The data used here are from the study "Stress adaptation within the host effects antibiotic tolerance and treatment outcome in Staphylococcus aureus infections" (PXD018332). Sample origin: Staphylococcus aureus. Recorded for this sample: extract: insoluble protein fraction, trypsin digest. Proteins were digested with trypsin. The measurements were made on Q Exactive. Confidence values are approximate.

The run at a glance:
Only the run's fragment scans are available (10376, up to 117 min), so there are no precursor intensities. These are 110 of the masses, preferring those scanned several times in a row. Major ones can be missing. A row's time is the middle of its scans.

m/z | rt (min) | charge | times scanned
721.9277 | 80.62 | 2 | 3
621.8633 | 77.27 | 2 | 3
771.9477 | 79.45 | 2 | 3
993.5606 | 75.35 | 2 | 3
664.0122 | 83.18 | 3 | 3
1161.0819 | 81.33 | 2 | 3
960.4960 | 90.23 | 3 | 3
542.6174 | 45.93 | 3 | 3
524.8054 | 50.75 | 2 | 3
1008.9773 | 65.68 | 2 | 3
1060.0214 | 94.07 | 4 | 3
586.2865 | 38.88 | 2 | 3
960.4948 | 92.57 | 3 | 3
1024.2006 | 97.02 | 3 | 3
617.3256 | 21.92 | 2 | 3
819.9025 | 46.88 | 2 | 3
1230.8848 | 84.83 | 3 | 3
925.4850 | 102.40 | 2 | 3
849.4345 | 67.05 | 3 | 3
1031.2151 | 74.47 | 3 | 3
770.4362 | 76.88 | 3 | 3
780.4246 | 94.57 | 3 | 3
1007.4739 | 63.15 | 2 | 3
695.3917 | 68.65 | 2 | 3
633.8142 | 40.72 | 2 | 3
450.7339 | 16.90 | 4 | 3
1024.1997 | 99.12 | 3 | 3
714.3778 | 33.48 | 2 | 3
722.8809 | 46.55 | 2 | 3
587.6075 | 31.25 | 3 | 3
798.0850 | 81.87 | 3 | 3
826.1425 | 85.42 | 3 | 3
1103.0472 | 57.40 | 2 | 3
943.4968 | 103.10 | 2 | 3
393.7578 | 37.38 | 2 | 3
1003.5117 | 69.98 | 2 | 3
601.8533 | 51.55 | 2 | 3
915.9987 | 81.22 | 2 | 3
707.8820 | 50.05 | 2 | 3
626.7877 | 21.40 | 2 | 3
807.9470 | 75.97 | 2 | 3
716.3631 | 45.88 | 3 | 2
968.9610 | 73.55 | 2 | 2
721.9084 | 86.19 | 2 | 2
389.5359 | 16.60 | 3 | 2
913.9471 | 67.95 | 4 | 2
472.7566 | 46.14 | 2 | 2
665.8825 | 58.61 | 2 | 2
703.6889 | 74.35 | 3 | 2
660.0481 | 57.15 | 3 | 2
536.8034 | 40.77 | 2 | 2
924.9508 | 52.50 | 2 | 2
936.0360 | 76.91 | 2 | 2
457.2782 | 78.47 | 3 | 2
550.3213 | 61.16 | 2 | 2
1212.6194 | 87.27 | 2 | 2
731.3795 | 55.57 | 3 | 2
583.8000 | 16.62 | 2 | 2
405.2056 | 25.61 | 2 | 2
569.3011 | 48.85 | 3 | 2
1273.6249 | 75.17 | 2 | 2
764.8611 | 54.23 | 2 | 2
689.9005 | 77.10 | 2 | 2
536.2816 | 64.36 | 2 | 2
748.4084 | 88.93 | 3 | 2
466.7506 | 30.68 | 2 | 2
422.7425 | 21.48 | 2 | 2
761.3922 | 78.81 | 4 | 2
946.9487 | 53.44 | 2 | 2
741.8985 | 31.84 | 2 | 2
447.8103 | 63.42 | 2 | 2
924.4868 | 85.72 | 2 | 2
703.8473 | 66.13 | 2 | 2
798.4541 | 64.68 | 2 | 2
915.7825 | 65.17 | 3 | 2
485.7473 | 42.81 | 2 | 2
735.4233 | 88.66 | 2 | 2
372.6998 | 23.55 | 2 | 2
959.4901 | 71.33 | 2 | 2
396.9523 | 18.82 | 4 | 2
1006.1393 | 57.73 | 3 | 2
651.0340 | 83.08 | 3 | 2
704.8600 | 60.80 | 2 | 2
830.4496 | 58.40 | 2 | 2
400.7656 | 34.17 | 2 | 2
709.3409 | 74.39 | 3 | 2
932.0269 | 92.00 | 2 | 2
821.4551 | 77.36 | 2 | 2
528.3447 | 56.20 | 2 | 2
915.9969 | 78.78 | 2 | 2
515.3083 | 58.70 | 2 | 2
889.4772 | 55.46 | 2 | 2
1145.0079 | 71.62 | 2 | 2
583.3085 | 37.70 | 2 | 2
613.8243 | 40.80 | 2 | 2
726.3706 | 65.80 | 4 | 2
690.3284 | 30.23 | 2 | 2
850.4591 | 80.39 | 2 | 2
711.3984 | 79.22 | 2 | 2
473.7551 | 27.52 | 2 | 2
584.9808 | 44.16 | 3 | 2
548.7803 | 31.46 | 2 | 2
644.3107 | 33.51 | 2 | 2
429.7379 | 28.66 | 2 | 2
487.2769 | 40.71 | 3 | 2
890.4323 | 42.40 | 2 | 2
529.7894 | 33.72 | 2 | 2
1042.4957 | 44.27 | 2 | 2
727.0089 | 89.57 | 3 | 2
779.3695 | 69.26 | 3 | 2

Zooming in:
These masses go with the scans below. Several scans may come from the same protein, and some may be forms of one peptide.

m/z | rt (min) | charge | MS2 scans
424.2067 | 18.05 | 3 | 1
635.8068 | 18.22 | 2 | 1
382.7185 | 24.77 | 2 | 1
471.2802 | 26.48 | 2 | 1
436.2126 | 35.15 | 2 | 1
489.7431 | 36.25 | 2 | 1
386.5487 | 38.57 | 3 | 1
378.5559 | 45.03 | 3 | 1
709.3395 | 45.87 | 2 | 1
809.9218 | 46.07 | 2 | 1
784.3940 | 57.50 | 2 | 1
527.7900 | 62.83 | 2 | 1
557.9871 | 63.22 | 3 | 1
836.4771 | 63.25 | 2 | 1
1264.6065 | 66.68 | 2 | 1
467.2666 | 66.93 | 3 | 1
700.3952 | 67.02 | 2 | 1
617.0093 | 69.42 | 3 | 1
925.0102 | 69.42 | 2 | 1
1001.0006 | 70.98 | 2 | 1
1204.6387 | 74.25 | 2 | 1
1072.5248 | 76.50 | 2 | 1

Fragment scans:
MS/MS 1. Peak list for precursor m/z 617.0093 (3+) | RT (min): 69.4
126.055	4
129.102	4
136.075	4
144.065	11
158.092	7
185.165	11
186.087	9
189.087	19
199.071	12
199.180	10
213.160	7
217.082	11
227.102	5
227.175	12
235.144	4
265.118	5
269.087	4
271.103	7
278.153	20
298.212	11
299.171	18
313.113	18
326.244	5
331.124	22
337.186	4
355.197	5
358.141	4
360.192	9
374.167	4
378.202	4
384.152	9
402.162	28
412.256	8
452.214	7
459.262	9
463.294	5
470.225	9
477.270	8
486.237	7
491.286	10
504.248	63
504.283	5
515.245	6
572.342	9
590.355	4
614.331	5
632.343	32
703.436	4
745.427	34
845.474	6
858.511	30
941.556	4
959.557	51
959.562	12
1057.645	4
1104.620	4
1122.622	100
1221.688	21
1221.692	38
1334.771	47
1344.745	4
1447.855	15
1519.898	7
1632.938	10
Ranking:
1) DTNAIIVYTLIKPEMK 99%
Ions assigned: 1122.62 = y9, 504.25 = y4, 1334.77 = y11, 1221.69 = y10, 745.43 = y6, 632.34 = y5, 858.51 = y7, 402.16 = b4, 331.12 = b3, 278.15 = y2, 189.09 = a2, 299.17 = int(NAI), 313.11 = b3-H2O, 1447.86 = y12, 199.07 = b2-H2O, 959.56 = y8, 227.18 = int(II), 298.21 = int(AII), 217.08 = b2, 185.17 = int(IV-CO), 199.18 = int(II-CO), 491.29 = int(YTLI), 1632.94 = y14, 186.09 = int(NA), 360.19 = int(YTL-H2O), 384.15 = b4-H2O, 477.27 = int(IVYT), 412.26 = int(NAII), 486.24 = y4-H2O, 213.16 = int(IV), 158.09 = int(NA-CO), 515.25 = b5, 614.33 = y5-H2O, 227.10 = int(PE), 355.20 = int(KPE), 326.24 = int(IIV), 265.12 = int(YT), 129.10 = y1-H2O, 136.08 = Y immonium, 1104.62 = y9-H2O, 337.19 = int(KPE-H2O), 358.14 = int(PEM), 941.56 = y8-H2O, 374.17 = a4, 378.20 = int(YTL)

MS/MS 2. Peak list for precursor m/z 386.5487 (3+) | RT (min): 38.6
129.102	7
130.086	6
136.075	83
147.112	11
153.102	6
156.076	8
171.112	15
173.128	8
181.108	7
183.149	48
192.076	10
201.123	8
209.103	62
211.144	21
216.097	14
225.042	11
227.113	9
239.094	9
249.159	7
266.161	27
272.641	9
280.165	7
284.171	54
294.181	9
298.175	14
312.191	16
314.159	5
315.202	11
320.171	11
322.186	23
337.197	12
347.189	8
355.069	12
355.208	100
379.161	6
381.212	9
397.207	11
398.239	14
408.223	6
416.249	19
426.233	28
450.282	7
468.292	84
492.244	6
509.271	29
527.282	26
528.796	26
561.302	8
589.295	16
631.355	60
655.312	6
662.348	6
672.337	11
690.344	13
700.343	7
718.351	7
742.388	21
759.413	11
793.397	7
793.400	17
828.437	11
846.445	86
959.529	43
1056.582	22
Ranking:
1) TPLSQYLAHK 99%
Ions assigned: 355.21 = y3, 846.45 = y7, 468.29 = y4, 136.08 = Y immonium, 209.10 = int(AH), 631.36 = y5, 284.17 = y2, 183.15 = int(PL-CO), 959.53 = y8, 509.27 = b5-H2O, 426.23 = int(PLSQ), 266.16 = y2-H2O, 527.28 = b5, 528.80 = y9^2+, 322.19 = int(LAH), 1056.58 = y9, 742.39 = y6-NH3, 211.14 = int(PL), 589.30 = int(PLSQY), 312.19 = b3, 171.11 = a2, 216.10 = int(SQ), 298.18 = int(PLS), 690.34 = b6, 337.20 = y3-H2O, 672.34 = b6-H2O, 759.41 = y6, 828.44 = y7-H2O, 147.11 = y1, 381.21 = b4-H2O, 294.18 = b3-H2O, 173.13 = int(LS-CO), 201.12 = int(LS), 181.11 = int(AH-CO), 450.28 = y4-H2O, 129.10 = y1-H2O, 280.17 = int(PLS-H2O), 130.09 = y1-NH3, 662.35 = a6, 379.16 = int(SQY), 492.24 = int(LSQY)

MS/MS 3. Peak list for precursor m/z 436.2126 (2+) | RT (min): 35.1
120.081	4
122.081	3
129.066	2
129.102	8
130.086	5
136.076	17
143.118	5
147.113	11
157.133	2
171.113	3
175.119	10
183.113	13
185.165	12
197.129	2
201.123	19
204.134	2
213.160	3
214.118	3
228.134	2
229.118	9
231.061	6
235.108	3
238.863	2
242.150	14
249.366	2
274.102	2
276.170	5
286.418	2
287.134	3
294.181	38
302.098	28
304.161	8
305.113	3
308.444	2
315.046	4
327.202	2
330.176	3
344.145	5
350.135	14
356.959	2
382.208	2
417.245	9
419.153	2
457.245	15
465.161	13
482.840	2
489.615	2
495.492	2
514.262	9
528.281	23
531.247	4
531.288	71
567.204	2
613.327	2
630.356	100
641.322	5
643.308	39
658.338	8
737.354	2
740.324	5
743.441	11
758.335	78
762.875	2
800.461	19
Ranking:
1) LDDAYFK 99%
Ions assigned: 758.34 = y6, 643.31 = y5, 294.18 = y2, 302.10 = int(DDA), 528.28 = y4, 201.12 = a2, 136.08 = Y immonium, 457.25 = y3, 350.14 = int(DAY), 465.16 = int(DDAY), 147.11 = y1, 229.12 = b2, 129.10 = y1-H2O, 344.15 = b3, 276.17 = y2-H2O, 130.09 = y1-NH3, 740.32 = y6-H2O, 120.08 = F immonium
Apparently also in the isolation window: AGIVNLER, charge 2, m/z 436.25; its peaks: 129.07 = b2, 175.12 = y1, 242.15 = b3, 304.16 = y2, 417.25 = y3, 531.29 = y4, 630.36 = y5, 743.44 = y6, 800.46 = y7

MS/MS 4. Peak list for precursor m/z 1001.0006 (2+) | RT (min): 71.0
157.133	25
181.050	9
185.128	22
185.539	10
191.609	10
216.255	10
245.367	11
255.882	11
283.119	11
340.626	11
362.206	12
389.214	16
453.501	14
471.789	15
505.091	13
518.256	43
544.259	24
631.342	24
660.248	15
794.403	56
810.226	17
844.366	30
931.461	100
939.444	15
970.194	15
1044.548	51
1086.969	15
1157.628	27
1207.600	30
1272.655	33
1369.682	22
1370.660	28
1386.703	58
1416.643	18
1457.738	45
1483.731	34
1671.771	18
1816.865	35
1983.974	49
Ranking:
1) AIEETANDIIHYIEQNK 99%
Ions assigned: 931.46 = y7, 1386.70 = y11, 794.40 = y6, 1044.55 = y8, 1457.74 = y12, 518.26 = y4, 1816.87 = y15, 1483.73 = b13, 1272.66 = y10, 1207.60 = b11, 844.37 = b8, 1370.66 = b12, 1157.63 = y9, 157.13 = a2, 544.26 = b5, 631.34 = y5, 1369.68 = y11-NH3, 185.13 = b2, 389.21 = y3, 939.44 = b9-H2O

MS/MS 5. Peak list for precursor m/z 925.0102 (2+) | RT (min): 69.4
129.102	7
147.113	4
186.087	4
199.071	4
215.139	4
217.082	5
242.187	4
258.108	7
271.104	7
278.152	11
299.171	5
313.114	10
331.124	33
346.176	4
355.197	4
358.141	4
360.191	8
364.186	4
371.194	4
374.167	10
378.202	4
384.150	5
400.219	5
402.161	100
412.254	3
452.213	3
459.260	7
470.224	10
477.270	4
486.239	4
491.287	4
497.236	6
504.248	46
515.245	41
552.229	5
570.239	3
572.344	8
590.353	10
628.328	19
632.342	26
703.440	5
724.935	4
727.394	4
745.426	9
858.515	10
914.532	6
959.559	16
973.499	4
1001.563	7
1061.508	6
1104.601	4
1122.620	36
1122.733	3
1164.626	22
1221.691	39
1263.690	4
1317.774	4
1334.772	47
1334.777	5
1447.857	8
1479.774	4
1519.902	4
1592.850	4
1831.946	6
Same neutral mass as scan 1, in a different charge state and at about the same time. The peaks in common include that scan's y5, y6, y7, y8, y9, y10, y11 and y12.
Ranking:
1) DTNAIIVYTLIKPEMK 99%
Ions assigned: 402.16 = b4, 504.25 = y4, 515.25 = b5, 1221.69 = y10, 1122.62 = y9, 331.12 = b3, 632.34 = y5, 628.33 = b6, 959.56 = y8, 278.15 = y2, 313.11 = b3-H2O, 374.17 = a4, 858.52 = y7, 745.43 = y6, 360.19 = int(YTL-H2O), 1447.86 = y12, 129.10 = y1-H2O, 497.24 = b5-H2O, 400.22 = int(TNAI), 217.08 = b2, 1334.78 = y11, 299.17 = int(NAI), 384.15 = b4-H2O, 358.14 = int(PEM), 364.19 = int(VYT), 186.09 = int(NA), 727.39 = b7, 477.27 = int(IVYT), 199.07 = b2-H2O, 346.18 = int(VYT-H2O), 491.29 = int(YTLI), 215.14 = int(TL), 486.24 = y4-H2O, 378.20 = int(YTL), 973.50 = b9-H2O, 147.11 = y1, 355.20 = int(KPE), 1104.60 = b10, 242.19 = int(IK), 412.25 = int(NAII)
Apparently also in the isolation window: QEIDTVYSGDIAAAVGLK, charge 2, m/z 925.48; its peaks: 258.11 = b2, 371.19 = b3, 914.53 = y10, 1001.56 = y11, 1164.63 = y12, 1263.69 = y13, 1479.77 = y15, 1592.85 = y16

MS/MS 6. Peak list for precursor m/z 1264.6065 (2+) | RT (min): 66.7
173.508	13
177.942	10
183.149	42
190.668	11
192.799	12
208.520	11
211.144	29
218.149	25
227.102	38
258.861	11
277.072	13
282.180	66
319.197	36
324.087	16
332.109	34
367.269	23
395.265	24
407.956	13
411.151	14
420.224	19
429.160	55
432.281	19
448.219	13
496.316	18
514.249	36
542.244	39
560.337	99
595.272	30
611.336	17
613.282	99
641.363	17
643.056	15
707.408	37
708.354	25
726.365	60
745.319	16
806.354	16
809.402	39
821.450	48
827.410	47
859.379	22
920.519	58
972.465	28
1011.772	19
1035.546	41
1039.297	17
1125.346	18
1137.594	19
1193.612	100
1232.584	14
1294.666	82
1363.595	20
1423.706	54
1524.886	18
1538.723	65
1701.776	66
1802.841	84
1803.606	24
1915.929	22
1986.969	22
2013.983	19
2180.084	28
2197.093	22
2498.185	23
Ranking:
1) SDEPIALTYDETGTDVNFGALTAK 99%
Ions assigned: 1193.61 = y12, 613.28 = b6, 560.34 = y6, 1802.84 = y17, 1294.67 = y13, 282.18 = int(PIA), 1538.72 = y15, 726.37 = b7, 920.52 = y9, 429.16 = b4, 1423.71 = y14, 821.45 = y8, 827.41 = b8, 183.15 = int(PI-CO), 1035.55 = y10, 542.24 = b5, 809.40 = b8-H2O, 227.10 = int(EP), 707.41 = y7, 514.25 = a5, 319.20 = y3, 332.11 = b3, 595.27 = b6-H2O, 211.14 = int(PI), 2180.08 = y21-NH3, 972.47 = b9-H2O, 708.35 = b7-H2O, 218.15 = y2, 395.27 = int(PIAL), 1986.97 = y19, 1915.93 = y18, 2197.09 = y21, 432.28 = y4, 496.32 = int(PIALT), 411.15 = b4-H2O

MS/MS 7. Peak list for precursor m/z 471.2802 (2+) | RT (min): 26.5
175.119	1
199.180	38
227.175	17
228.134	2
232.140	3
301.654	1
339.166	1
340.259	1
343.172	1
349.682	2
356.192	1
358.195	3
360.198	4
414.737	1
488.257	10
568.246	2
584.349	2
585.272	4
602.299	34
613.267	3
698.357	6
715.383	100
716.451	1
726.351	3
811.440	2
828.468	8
Ranking:
1) LILNQQGR 99%
Ions assigned: 715.38 = y6, 199.18 = a2, 602.30 = y5, 227.18 = b2, 488.26 = y4, 828.47 = y7, 698.36 = y6-NH3, 585.27 = y5-NH3, 360.20 = y3, 358.20 = y6^2+, 232.14 = y2, 349.68 = y6-NH3^2+, 228.13 = int(LN), 811.44 = y7-NH3, 175.12 = y1, 343.17 = y3-NH3, 414.74 = y7^2+, 356.19 = int(LNQ), 301.65 = y5^2+, 340.26 = b3

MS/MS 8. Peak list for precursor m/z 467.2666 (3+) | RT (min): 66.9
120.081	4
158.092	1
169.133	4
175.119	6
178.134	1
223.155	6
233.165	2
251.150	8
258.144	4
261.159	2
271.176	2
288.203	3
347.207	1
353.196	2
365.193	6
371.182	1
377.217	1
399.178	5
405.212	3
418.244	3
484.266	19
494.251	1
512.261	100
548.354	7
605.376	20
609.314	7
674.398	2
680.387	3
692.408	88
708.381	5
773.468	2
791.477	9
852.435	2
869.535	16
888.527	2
Ranking:
1) HIGGFPVSGLFLR 99%
Ions assigned: 512.26 = b5, 692.41 = y6, 605.38 = y5, 484.27 = a5, 791.48 = y7, 251.15 = b2, 609.31 = b6, 548.35 = y4, 175.12 = y1, 365.19 = b4, 223.16 = a2, 708.38 = b7, 120.08 = F immonium, 258.14 = int(SGL), 288.20 = y2, 418.24 = y3-NH3, 405.21 = int(SGLF), 680.39 = a7, 271.18 = y2-NH3, 233.17 = int(LF-CO), 674.40 = y6-H2O, 852.44 = b9, 773.47 = y7-H2O, 888.53 = y8, 261.16 = int(LF), 494.25 = b5-H2O, 158.09 = y1-NH3

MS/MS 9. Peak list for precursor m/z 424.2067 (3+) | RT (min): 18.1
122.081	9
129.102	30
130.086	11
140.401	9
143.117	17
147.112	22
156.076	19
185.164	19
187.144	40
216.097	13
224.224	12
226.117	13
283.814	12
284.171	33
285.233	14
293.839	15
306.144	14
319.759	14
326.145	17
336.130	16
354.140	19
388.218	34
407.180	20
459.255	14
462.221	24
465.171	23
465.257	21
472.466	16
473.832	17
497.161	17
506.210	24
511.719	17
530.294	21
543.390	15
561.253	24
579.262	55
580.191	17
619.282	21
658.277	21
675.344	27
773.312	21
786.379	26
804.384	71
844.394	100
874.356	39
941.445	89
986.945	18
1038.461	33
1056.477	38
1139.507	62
Ranking:
1) LTDHEDLYHK 99%
Ions assigned: 941.45 = y7, 804.38 = y6, 1139.51 = y9-H2O, 579.26 = y9^2+, 187.14 = a2, 1056.48 = y8, 284.17 = y2, 1038.46 = y8-H2O, 129.10 = y1-H2O, 675.34 = y5, 786.38 = y6-H2O, 462.22 = y7-H2O^2+, 147.11 = y1, 354.14 = int(TDH), 497.16 = int(DHED), 336.13 = int(TDH-H2O), 130.09 = y1-NH3

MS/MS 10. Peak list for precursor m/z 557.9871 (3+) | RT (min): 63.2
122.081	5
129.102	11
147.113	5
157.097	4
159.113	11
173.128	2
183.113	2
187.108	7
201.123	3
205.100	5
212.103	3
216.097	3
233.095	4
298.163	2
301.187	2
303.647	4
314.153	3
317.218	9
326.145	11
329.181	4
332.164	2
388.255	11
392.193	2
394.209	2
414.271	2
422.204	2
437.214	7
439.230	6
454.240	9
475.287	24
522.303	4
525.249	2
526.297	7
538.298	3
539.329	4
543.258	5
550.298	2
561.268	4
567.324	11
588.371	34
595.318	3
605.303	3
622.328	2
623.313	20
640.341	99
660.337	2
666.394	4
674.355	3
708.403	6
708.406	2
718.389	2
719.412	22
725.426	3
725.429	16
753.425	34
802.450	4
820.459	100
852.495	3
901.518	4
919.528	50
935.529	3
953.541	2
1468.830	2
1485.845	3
Ranking:
1) SVKPNNIVTMLSAGIK 99%
Ions assigned: 820.46 = y8, 640.34 = b6, 919.53 = y9, 588.37 = y6, 753.43 = b7, 475.29 = y5, 719.41 = y7, 623.31 = b6-NH3, 725.43 = a7, 388.26 = y4, 159.11 = y3^2+, 326.15 = int(PNN), 129.10 = y1-H2O, 454.24 = int(KPNN), 317.22 = y3, 526.30 = b5, 187.11 = b2, 439.23 = int(PNNI), 205.10 = int(TM-CO), 147.11 = y1, 901.52 = y9-H2O, 329.18 = int(LSAG), 233.10 = int(TM), 802.45 = y8-H2O, 212.10 = int(PN), 852.50 = b8, 314.15 = int(VTM-H2O), 935.53 = b9-H2O, 201.12 = int(VT), 216.10 = int(SAG), 538.30 = int(PNNIV), 1485.85 = y14, 953.54 = b9, 332.16 = int(VTM), 622.33 = b6-H2O, 1468.83 = y14-NH3, 173.13 = int(VT-CO), 183.11 = int(VT-H2O)

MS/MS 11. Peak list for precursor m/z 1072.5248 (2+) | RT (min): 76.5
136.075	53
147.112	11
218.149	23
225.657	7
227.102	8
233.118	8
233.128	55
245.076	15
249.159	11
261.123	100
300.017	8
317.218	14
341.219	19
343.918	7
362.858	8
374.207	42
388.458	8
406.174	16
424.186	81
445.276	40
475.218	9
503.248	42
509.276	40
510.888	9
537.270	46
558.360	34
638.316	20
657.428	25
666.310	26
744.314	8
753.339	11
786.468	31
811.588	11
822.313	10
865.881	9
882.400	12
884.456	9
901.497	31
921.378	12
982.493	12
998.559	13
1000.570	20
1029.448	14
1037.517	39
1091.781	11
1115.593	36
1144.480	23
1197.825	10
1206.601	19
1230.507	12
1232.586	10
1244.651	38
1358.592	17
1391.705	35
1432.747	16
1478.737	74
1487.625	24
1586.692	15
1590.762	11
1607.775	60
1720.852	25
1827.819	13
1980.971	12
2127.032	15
Ranking:
1) YPYIESFEDVDEVIQVAK 99%
Ions assigned: 261.12 = b2, 424.19 = b3, 1478.74 = y13, 1607.78 = y14, 233.13 = a2, 136.08 = Y immonium, 537.27 = b4, 374.21 = int(PYI), 503.25 = int(PYIE), 509.28 = a4, 445.28 = y4, 1115.59 = y10, 1391.71 = y12, 558.36 = y5, 901.50 = y8, 786.47 = y7, 666.31 = b5, 1720.85 = y15, 657.43 = y6, 1487.63 = b12, 218.15 = y2, 1144.48 = b9, 638.32 = a5, 1000.57 = y9, 341.22 = int(VIQ), 1358.59 = b11, 406.17 = b3-H2O, 245.08 = int(ED), 1586.69 = b13, 1029.45 = b8, 317.22 = y3, 1827.82 = b15, 882.40 = b7-H2O, 1980.97 = y17, 1590.76 = y14-NH3, 147.11 = y1, 753.34 = b6

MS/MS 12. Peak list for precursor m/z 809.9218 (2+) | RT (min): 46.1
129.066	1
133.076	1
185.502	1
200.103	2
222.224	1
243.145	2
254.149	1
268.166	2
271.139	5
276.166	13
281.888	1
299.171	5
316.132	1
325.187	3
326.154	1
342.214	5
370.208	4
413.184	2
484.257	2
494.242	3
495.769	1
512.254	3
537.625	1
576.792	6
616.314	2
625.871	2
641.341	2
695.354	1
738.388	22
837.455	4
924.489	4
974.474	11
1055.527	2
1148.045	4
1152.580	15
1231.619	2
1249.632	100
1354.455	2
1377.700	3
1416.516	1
Ranking:
1) AAVGAPPMSVPHLDTR 99%
Ions assigned: 1249.63 = y11, 738.39 = y6, 1152.58 = y10, 276.17 = y2, 576.79 = y10^2+, 299.17 = b4, 342.21 = a5, 370.21 = b5, 924.49 = y8, 837.46 = y7, 1377.70 = y13, 512.25 = int(PPMSV), 325.19 = int(VGAP), 1055.53 = y9, 616.31 = y11-H2O^2+, 1231.62 = y11-H2O, 413.18 = int(PPMS), 641.34 = y5, 695.35 = b8, 316.13 = int(PMS), 129.07 = int(GA), 326.15 = int(PPM)

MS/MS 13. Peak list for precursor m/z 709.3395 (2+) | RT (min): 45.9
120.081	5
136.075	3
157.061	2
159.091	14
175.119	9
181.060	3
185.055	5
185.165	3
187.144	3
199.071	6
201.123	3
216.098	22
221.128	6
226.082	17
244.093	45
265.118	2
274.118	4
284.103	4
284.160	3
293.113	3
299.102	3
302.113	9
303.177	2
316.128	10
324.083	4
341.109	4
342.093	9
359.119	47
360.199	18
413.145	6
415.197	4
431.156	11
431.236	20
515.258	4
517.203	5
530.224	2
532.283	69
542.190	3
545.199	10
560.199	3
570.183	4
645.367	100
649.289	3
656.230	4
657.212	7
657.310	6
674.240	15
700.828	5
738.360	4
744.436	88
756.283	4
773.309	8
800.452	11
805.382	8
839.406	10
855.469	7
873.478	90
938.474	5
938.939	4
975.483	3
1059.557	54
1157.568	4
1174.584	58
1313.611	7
Ranking:
1) NEDWEVITAGQR 99%
Ions assigned: 645.37 = y6, 873.48 = y8, 744.44 = y7, 532.28 = y5, 1174.58 = y10, 1059.56 = y9, 359.12 = b3, 244.09 = b2, 216.10 = a2, 431.24 = y4, 360.20 = y3, 226.08 = b2-H2O, 674.24 = b5, 159.09 = W immonium, 431.16 = int(EDW), 545.20 = b4, 316.13 = int(WE), 302.11 = int(DW), 342.09 = b3-NH3, 175.12 = y1, 773.31 = b6, 657.21 = b5-NH3, 855.47 = y8-H2O, 413.15 = int(EDW-H2O), 700.83 = precursor-NH3^2+, 517.20 = a4, 341.11 = b3-H2O, 274.12 = int(DW-CO), 515.26 = y5-NH3, 1157.57 = y10-NH3, 756.28 = b6-NH3, 415.20 = int(WEV), 656.23 = b5-H2O, 560.20 = int(EDWE), 303.18 = y2, 530.22 = int(DWEV)

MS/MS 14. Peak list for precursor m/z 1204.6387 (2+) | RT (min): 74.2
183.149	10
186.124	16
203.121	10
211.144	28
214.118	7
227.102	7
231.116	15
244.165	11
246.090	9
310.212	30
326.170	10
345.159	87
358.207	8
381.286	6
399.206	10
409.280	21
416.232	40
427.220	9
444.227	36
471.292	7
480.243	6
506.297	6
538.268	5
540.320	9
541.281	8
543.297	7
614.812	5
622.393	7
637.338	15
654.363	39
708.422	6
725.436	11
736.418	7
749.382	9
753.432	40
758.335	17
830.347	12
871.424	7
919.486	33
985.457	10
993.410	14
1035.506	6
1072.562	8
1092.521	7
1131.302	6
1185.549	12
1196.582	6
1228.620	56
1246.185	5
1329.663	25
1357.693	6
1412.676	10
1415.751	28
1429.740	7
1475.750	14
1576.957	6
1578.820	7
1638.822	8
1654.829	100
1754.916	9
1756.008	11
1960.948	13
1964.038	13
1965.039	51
Ranking:
1) VMNVPIVPEVTPPDGLYDINPK isolated at M+1 90%
Ions assigned: 1654.83 = y15, 345.16 = b3, 1228.62 = y11, 1965.04 = y18 M+1, 753.43 = b7, 416.23 = a4, 654.36 = b6, 444.23 = b4, 919.49 = y8, 310.21 = int(VPI), 211.14 = int(PI), 1329.66 = y12, 409.28 = int(VPIV), 186.12 = int(NV-CO), 637.34 = b6-NH3, 231.12 = b2, 1964.04 = y18, 244.17 = y2, 725.44 = a7, 183.15 = int(PI-CO), 203.12 = a2, 326.17 = int(VPE), 246.09 = int(MN), 427.22 = int(PEVT), 749.38 = y6, 358.21 = y3, 541.28 = b5, 227.10 = int(PE), 214.12 = int(NV), 471.29 = y4, 480.24 = int(PPDGL), 614.81 = y11^2+

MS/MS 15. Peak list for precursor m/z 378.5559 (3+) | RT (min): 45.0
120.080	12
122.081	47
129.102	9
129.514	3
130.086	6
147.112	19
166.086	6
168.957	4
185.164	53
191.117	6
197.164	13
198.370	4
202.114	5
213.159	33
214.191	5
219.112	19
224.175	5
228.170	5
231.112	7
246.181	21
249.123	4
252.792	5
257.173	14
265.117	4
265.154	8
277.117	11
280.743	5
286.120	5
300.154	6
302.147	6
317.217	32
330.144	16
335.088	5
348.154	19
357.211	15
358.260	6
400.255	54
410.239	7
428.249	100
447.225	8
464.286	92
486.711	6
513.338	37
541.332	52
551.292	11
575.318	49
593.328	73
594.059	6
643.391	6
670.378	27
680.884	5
Ranking:
1) KIDAIEFAVK 99%
Ions assigned: 428.25 = b4, 464.29 = y4, 593.33 = y5, 400.26 = a4, 541.33 = b5, 575.32 = y5-H2O, 513.34 = a5, 317.22 = y3, 670.38 = b6, 246.18 = y2, 348.15 = int(EFA), 147.11 = y1, 219.11 = int(FA), 330.14 = int(EFA-H2O), 357.21 = b3, 120.08 = F immonium, 277.12 = int(EF), 129.10 = y1-H2O, 447.23 = int(EFAV), 410.24 = b4-H2O, 191.12 = int(FA-CO), 130.09 = y1-NH3, 300.15 = int(IDA), 224.18 = b2-H2O, 228.17 = y2-H2O, 214.19 = a2, 249.12 = int(EF-CO)

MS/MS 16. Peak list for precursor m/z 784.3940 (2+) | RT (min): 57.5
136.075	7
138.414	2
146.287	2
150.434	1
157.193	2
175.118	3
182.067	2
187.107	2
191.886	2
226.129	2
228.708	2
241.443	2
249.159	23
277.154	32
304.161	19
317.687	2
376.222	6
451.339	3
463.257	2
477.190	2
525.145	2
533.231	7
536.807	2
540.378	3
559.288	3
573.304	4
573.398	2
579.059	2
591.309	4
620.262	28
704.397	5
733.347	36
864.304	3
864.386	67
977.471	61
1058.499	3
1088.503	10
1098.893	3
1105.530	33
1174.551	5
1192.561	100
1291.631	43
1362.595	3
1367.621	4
Ranking:
1) YLVSQLMLSNDER 99%
Ions assigned: 1192.56 = y10, 864.39 = y7, 977.47 = y8, 1291.63 = y11, 733.35 = y6, 1105.53 = y9, 277.15 = b2, 620.26 = y5, 249.16 = a2, 304.16 = y2, 1088.50 = y9-NH3, 136.08 = Y immonium, 533.23 = y4, 376.22 = b3, 704.40 = b6, 1174.55 = y10-H2O, 591.31 = b5, 573.30 = b5-H2O, 175.12 = y1, 187.11 = int(VS), 463.26 = b4

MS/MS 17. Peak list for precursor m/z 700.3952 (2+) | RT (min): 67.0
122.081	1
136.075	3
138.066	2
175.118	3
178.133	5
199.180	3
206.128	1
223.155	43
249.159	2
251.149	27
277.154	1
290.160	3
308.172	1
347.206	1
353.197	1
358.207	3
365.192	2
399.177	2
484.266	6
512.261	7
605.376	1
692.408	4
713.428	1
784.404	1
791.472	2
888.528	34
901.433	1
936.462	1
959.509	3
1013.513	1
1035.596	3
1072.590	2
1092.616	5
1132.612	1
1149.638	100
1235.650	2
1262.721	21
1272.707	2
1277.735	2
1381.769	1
The same neutral mass as scan 8, in a different charge state and at about the same time. Shared peaks include scan 8's b2, b4, b5, y1, y5, y6, y7 and y8.
Ranking:
1) HIGGFPVSGLFLR 99%
Ions assigned: 1149.64 = y11, 223.16 = a2, 888.53 = y8, 251.15 = b2, 1262.72 = y12, 512.26 = b5, 484.27 = a5, 1092.62 = y10, 692.41 = y6, 1035.60 = y9, 290.16 = b3-H2O, 175.12 = y1, 365.19 = b4, 791.47 = y7, 1132.61 = y11-NH3, 605.38 = y5, 308.17 = b3

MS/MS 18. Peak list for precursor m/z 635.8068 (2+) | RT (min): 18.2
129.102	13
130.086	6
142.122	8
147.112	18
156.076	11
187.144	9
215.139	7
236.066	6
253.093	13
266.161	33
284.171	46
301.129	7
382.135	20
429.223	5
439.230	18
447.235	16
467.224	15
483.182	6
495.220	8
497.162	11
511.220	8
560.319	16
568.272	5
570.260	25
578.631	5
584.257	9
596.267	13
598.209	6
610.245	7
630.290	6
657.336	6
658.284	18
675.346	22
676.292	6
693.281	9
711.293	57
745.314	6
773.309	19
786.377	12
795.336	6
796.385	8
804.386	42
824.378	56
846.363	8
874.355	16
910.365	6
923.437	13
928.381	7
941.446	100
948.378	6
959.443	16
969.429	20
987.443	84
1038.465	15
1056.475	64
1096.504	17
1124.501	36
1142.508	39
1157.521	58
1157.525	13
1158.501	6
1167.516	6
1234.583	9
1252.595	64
Same neutral mass as scan 9, at another charge and at about the same time. Recurring here: that scan's y1, y2, y5, y6, y7 and y8.
Ranking:
1) LTDHEDLYHK 99%
Ions assigned: 941.45 = y7, 987.44 = b8, 1056.48 = y8, 1157.52 = y9, 711.29 = b6, 824.38 = b7, 284.17 = y2, 804.39 = y6, 1124.50 = b9, 266.16 = y2-H2O, 570.26 = y9-H2O^2+, 675.35 = y5, 969.43 = b8-H2O, 382.14 = int(DHE), 147.11 = y1, 439.23 = a4, 1096.50 = a9, 447.24 = y3, 959.44 = a8, 560.32 = y4, 467.22 = b4, 1038.47 = y8-H2O, 253.09 = int(DH), 129.10 = y1-H2O, 596.27 = b5, 923.44 = y7-H2O, 786.38 = y6-H2O, 497.16 = int(DHED), 693.28 = b6-H2O, 187.14 = a2, 495.22 = int(HEDL), 796.39 = a7, 301.13 = int(YH), 215.14 = b2, 657.34 = y5-H2O, 130.09 = y1-NH3, 483.18 = int(TDHE), 568.27 = a5, 429.22 = y3-H2O

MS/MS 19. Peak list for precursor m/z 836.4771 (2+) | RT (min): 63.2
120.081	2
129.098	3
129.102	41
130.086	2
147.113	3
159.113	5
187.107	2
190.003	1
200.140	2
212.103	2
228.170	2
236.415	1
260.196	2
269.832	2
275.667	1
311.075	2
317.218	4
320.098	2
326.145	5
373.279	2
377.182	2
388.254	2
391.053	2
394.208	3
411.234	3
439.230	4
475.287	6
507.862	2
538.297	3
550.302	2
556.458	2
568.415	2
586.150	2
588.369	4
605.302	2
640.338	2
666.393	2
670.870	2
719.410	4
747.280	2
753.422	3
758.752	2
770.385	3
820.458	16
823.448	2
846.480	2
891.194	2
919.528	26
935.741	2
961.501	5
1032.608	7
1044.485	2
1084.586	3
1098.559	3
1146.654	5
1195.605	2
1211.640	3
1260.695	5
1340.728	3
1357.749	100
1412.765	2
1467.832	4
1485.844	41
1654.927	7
The same neutral mass as scan 10, at another charge and at about the same time. Shared peaks include scan 10's y3, y4, y5, y6, y7, y8, y9 and y14.
Ranking:
1) SVKPNNIVTMLSAGIK 99%
Ions assigned: 1357.75 = y13, 129.10 = y1-H2O, 1485.84 = y14, 919.53 = y9, 820.46 = y8, 1032.61 = y10, 475.29 = y5, 1146.65 = y11, 1260.70 = y12, 159.11 = a2, 326.15 = int(PNN), 439.23 = int(PNNI), 719.41 = y7, 588.37 = y6, 1467.83 = y14-H2O, 317.22 = y3, 753.42 = b7, 147.11 = y1, 1340.73 = y13-NH3, 538.30 = int(PNNIV), 1084.59 = b10, 130.09 = y1-NH3, 212.10 = int(PN), 388.25 = y4, 670.87 = y13-NH3^2+, 1412.77 = b14, 228.17 = int(VK), 187.11 = b2, 260.20 = y2, 640.34 = b6

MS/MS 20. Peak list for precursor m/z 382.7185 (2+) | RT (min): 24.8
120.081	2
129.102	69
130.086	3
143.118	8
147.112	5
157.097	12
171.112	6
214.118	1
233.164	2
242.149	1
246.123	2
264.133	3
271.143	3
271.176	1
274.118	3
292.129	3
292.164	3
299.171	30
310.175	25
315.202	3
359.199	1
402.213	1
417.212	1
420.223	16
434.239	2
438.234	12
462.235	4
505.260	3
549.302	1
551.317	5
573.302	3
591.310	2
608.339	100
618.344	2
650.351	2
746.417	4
Ranking:
1) GVGIQYK 99%
Ions assigned: 608.34 = y5, 129.10 = a2, 299.17 = int(GIQ), 310.18 = y2, 420.22 = y3-H2O, 157.10 = b2, 438.23 = y3, 143.12 = int(GI-CO), 171.11 = int(GI), 551.32 = y4, 147.11 = y1, 462.24 = int(GIQY), 292.13 = int(QY), 130.09 = y1-NH3, 292.16 = y2-H2O, 264.13 = int(QY-CO), 591.31 = y5-NH3, 242.15 = int(IQ), 214.12 = b3

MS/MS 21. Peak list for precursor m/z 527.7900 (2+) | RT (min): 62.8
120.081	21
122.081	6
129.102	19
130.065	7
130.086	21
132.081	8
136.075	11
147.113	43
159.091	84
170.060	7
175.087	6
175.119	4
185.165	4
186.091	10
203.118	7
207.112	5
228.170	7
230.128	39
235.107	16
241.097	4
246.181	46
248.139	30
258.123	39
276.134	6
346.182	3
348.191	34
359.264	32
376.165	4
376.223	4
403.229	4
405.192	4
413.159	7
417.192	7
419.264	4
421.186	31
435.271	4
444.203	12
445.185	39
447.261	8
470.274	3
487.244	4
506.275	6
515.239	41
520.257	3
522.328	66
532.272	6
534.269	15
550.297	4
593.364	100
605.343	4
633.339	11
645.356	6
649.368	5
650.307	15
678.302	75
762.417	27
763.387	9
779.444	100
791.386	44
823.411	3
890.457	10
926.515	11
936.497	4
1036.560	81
Ranking:
1) QFWAYLVK 99%
Ions assigned: 593.36 = y5, 779.44 = y6, 159.09 = W immonium, 678.30 = b5-H2O, 522.33 = y4, 246.18 = y2, 791.39 = b6-H2O, 147.11 = y1, 515.24 = b4-H2O, 258.12 = b2-H2O, 445.19 = b3-NH3, 348.19 = int(AYL), 359.26 = y3, 421.19 = int(WAY), 248.14 = a2, 762.42 = y6-NH3, 120.08 = F immonium, 130.09 = y1-NH3, 129.10 = y1-H2O, 235.11 = int(AY), 534.27 = int(WAYL), 444.20 = b3-H2O, 926.52 = y7, 136.08 = Y immonium, 890.46 = b7-H2O, 447.26 = int(AYLV), 228.17 = y2-H2O, 276.13 = b2, 207.11 = int(AY-CO), 376.22 = int(YLV), 405.19 = int(FWA)

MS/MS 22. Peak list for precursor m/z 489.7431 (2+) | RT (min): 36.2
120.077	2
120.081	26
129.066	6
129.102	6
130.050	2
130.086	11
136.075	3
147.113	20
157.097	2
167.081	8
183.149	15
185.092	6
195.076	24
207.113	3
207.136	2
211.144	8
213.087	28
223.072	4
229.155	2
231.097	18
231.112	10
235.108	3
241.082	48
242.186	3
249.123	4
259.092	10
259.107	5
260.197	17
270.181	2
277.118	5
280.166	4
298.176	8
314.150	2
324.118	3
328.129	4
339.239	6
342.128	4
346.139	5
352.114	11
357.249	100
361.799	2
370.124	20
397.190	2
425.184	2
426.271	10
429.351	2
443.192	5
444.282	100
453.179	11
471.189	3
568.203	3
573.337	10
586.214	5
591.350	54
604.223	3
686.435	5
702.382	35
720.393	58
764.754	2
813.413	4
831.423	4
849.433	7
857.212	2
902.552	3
Ranking:
1) EEEFSPLK 99%
Ions assigned: 357.25 = y3, 444.28 = y4, 720.39 = y6, 591.35 = y5, 241.08 = b2-H2O, 702.38 = y6-H2O, 120.08 = F immonium, 147.11 = y1, 370.12 = b3-H2O, 231.10 = a2, 260.20 = y2, 183.15 = int(PL-CO), 130.09 = y1-NH3, 426.27 = y4-H2O, 259.09 = b2, 573.34 = y5-H2O, 211.14 = int(PL), 298.18 = int(SPL), 167.08 = int(SP-H2O), 849.43 = y7, 129.10 = y1-H2O, 185.09 = int(SP), 339.24 = y3-H2O, 259.11 = int(EF-H2O), 277.12 = int(EF), 831.42 = y7-H2O, 280.17 = int(SPL-H2O), 249.12 = int(EF-CO), 604.22 = b5-H2O, 242.19 = y2-H2O, 235.11 = int(FS), 207.11 = int(FS-CO), 157.10 = int(SP-CO)

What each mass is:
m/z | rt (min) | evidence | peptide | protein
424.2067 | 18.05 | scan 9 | LTDHEDLYHK | mqo1
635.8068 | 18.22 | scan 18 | LTDHEDLYHK | mqo1
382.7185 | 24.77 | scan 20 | GVGIQYK | mqo1
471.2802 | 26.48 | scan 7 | LILNQQGR | SAV2171
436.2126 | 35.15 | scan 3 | LDDAYFK | Putative pyruvate, phosphate dikinase regulatory protein (O05337) (or a close relative)
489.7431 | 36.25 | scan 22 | EEEFSPLK | SAV2171
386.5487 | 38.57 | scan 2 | TPLSQYLAHK | Putative pyruvate, phosphate dikinase regulatory protein (O05337) (or a close relative)
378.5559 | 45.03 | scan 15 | KIDAIEFAVK | Putative pyruvate, phosphate dikinase regulatory protein (O05337) (or a close relative)
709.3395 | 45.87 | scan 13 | NEDWEVITAGQR | mqo1
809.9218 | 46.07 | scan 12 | AAVGAPPMSVPHLDTR | mqo1
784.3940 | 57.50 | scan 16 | YLVSQLMLSNDER | mqo1
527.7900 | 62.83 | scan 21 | QFWAYLVK | mqo1
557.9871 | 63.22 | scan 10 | SVKPNNIVTMLSAGIK | mqo1
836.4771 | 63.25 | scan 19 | SVKPNNIVTMLSAGIK | mqo1
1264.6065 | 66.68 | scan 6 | SDEPIALTYDETGTDVNFGALTAK | mqo1
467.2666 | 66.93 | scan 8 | HIGGFPVSGLFLR | mqo1
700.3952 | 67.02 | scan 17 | HIGGFPVSGLFLR | mqo1
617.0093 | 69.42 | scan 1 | DTNAIIVYTLIKPEMK | Putative pyruvate, phosphate dikinase regulatory protein (O05337) (or a close relative)
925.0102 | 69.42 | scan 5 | DTNAIIVYTLIKPEMK | Putative pyruvate, phosphate dikinase regulatory protein (O05337) (or a close relative)
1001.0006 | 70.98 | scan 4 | AIEETANDIIHYIEQNK | Putative pyruvate, phosphate dikinase regulatory protein (O05337) (or a close relative)
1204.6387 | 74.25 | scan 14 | VMNVPIVPEVTPPDGLYDINPK isolated at M+1 | -
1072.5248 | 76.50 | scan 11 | YPYIESFEDVDEVIQVAK | Putative pyruvate, phosphate dikinase regulatory protein (O05337) (or a close relative)

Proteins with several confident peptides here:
- Scans 1, 2, 3, 4, 5, 11 and 15: 6 peptides of Putative pyruvate, phosphate dikinase regulatory protein (O05337). These scans cover residues 40-73, 116-132, 158-167 and 251-267 of its 269 residues. Each could also come from a close relative.
- Scans 6, 8, 9, 10, 12, 13, 16, 17, 18, 19, 20 and 21: 9 peptides of Probable malate:quinone oxidoreductase 1 (mqo1, P65421). These scans cover residues 93-100, 167-190, 199-205, 261-273, 291-306, 338-353, 360-372, 385-396 and 471-480 of its 492 residues.
- Scans 7 and 22: 2 peptides of Probable uridylyltransferase SAV2171 (SAV2171, Q99S95). These scans cover residues 190-197 and 367-374 of its 395 residues.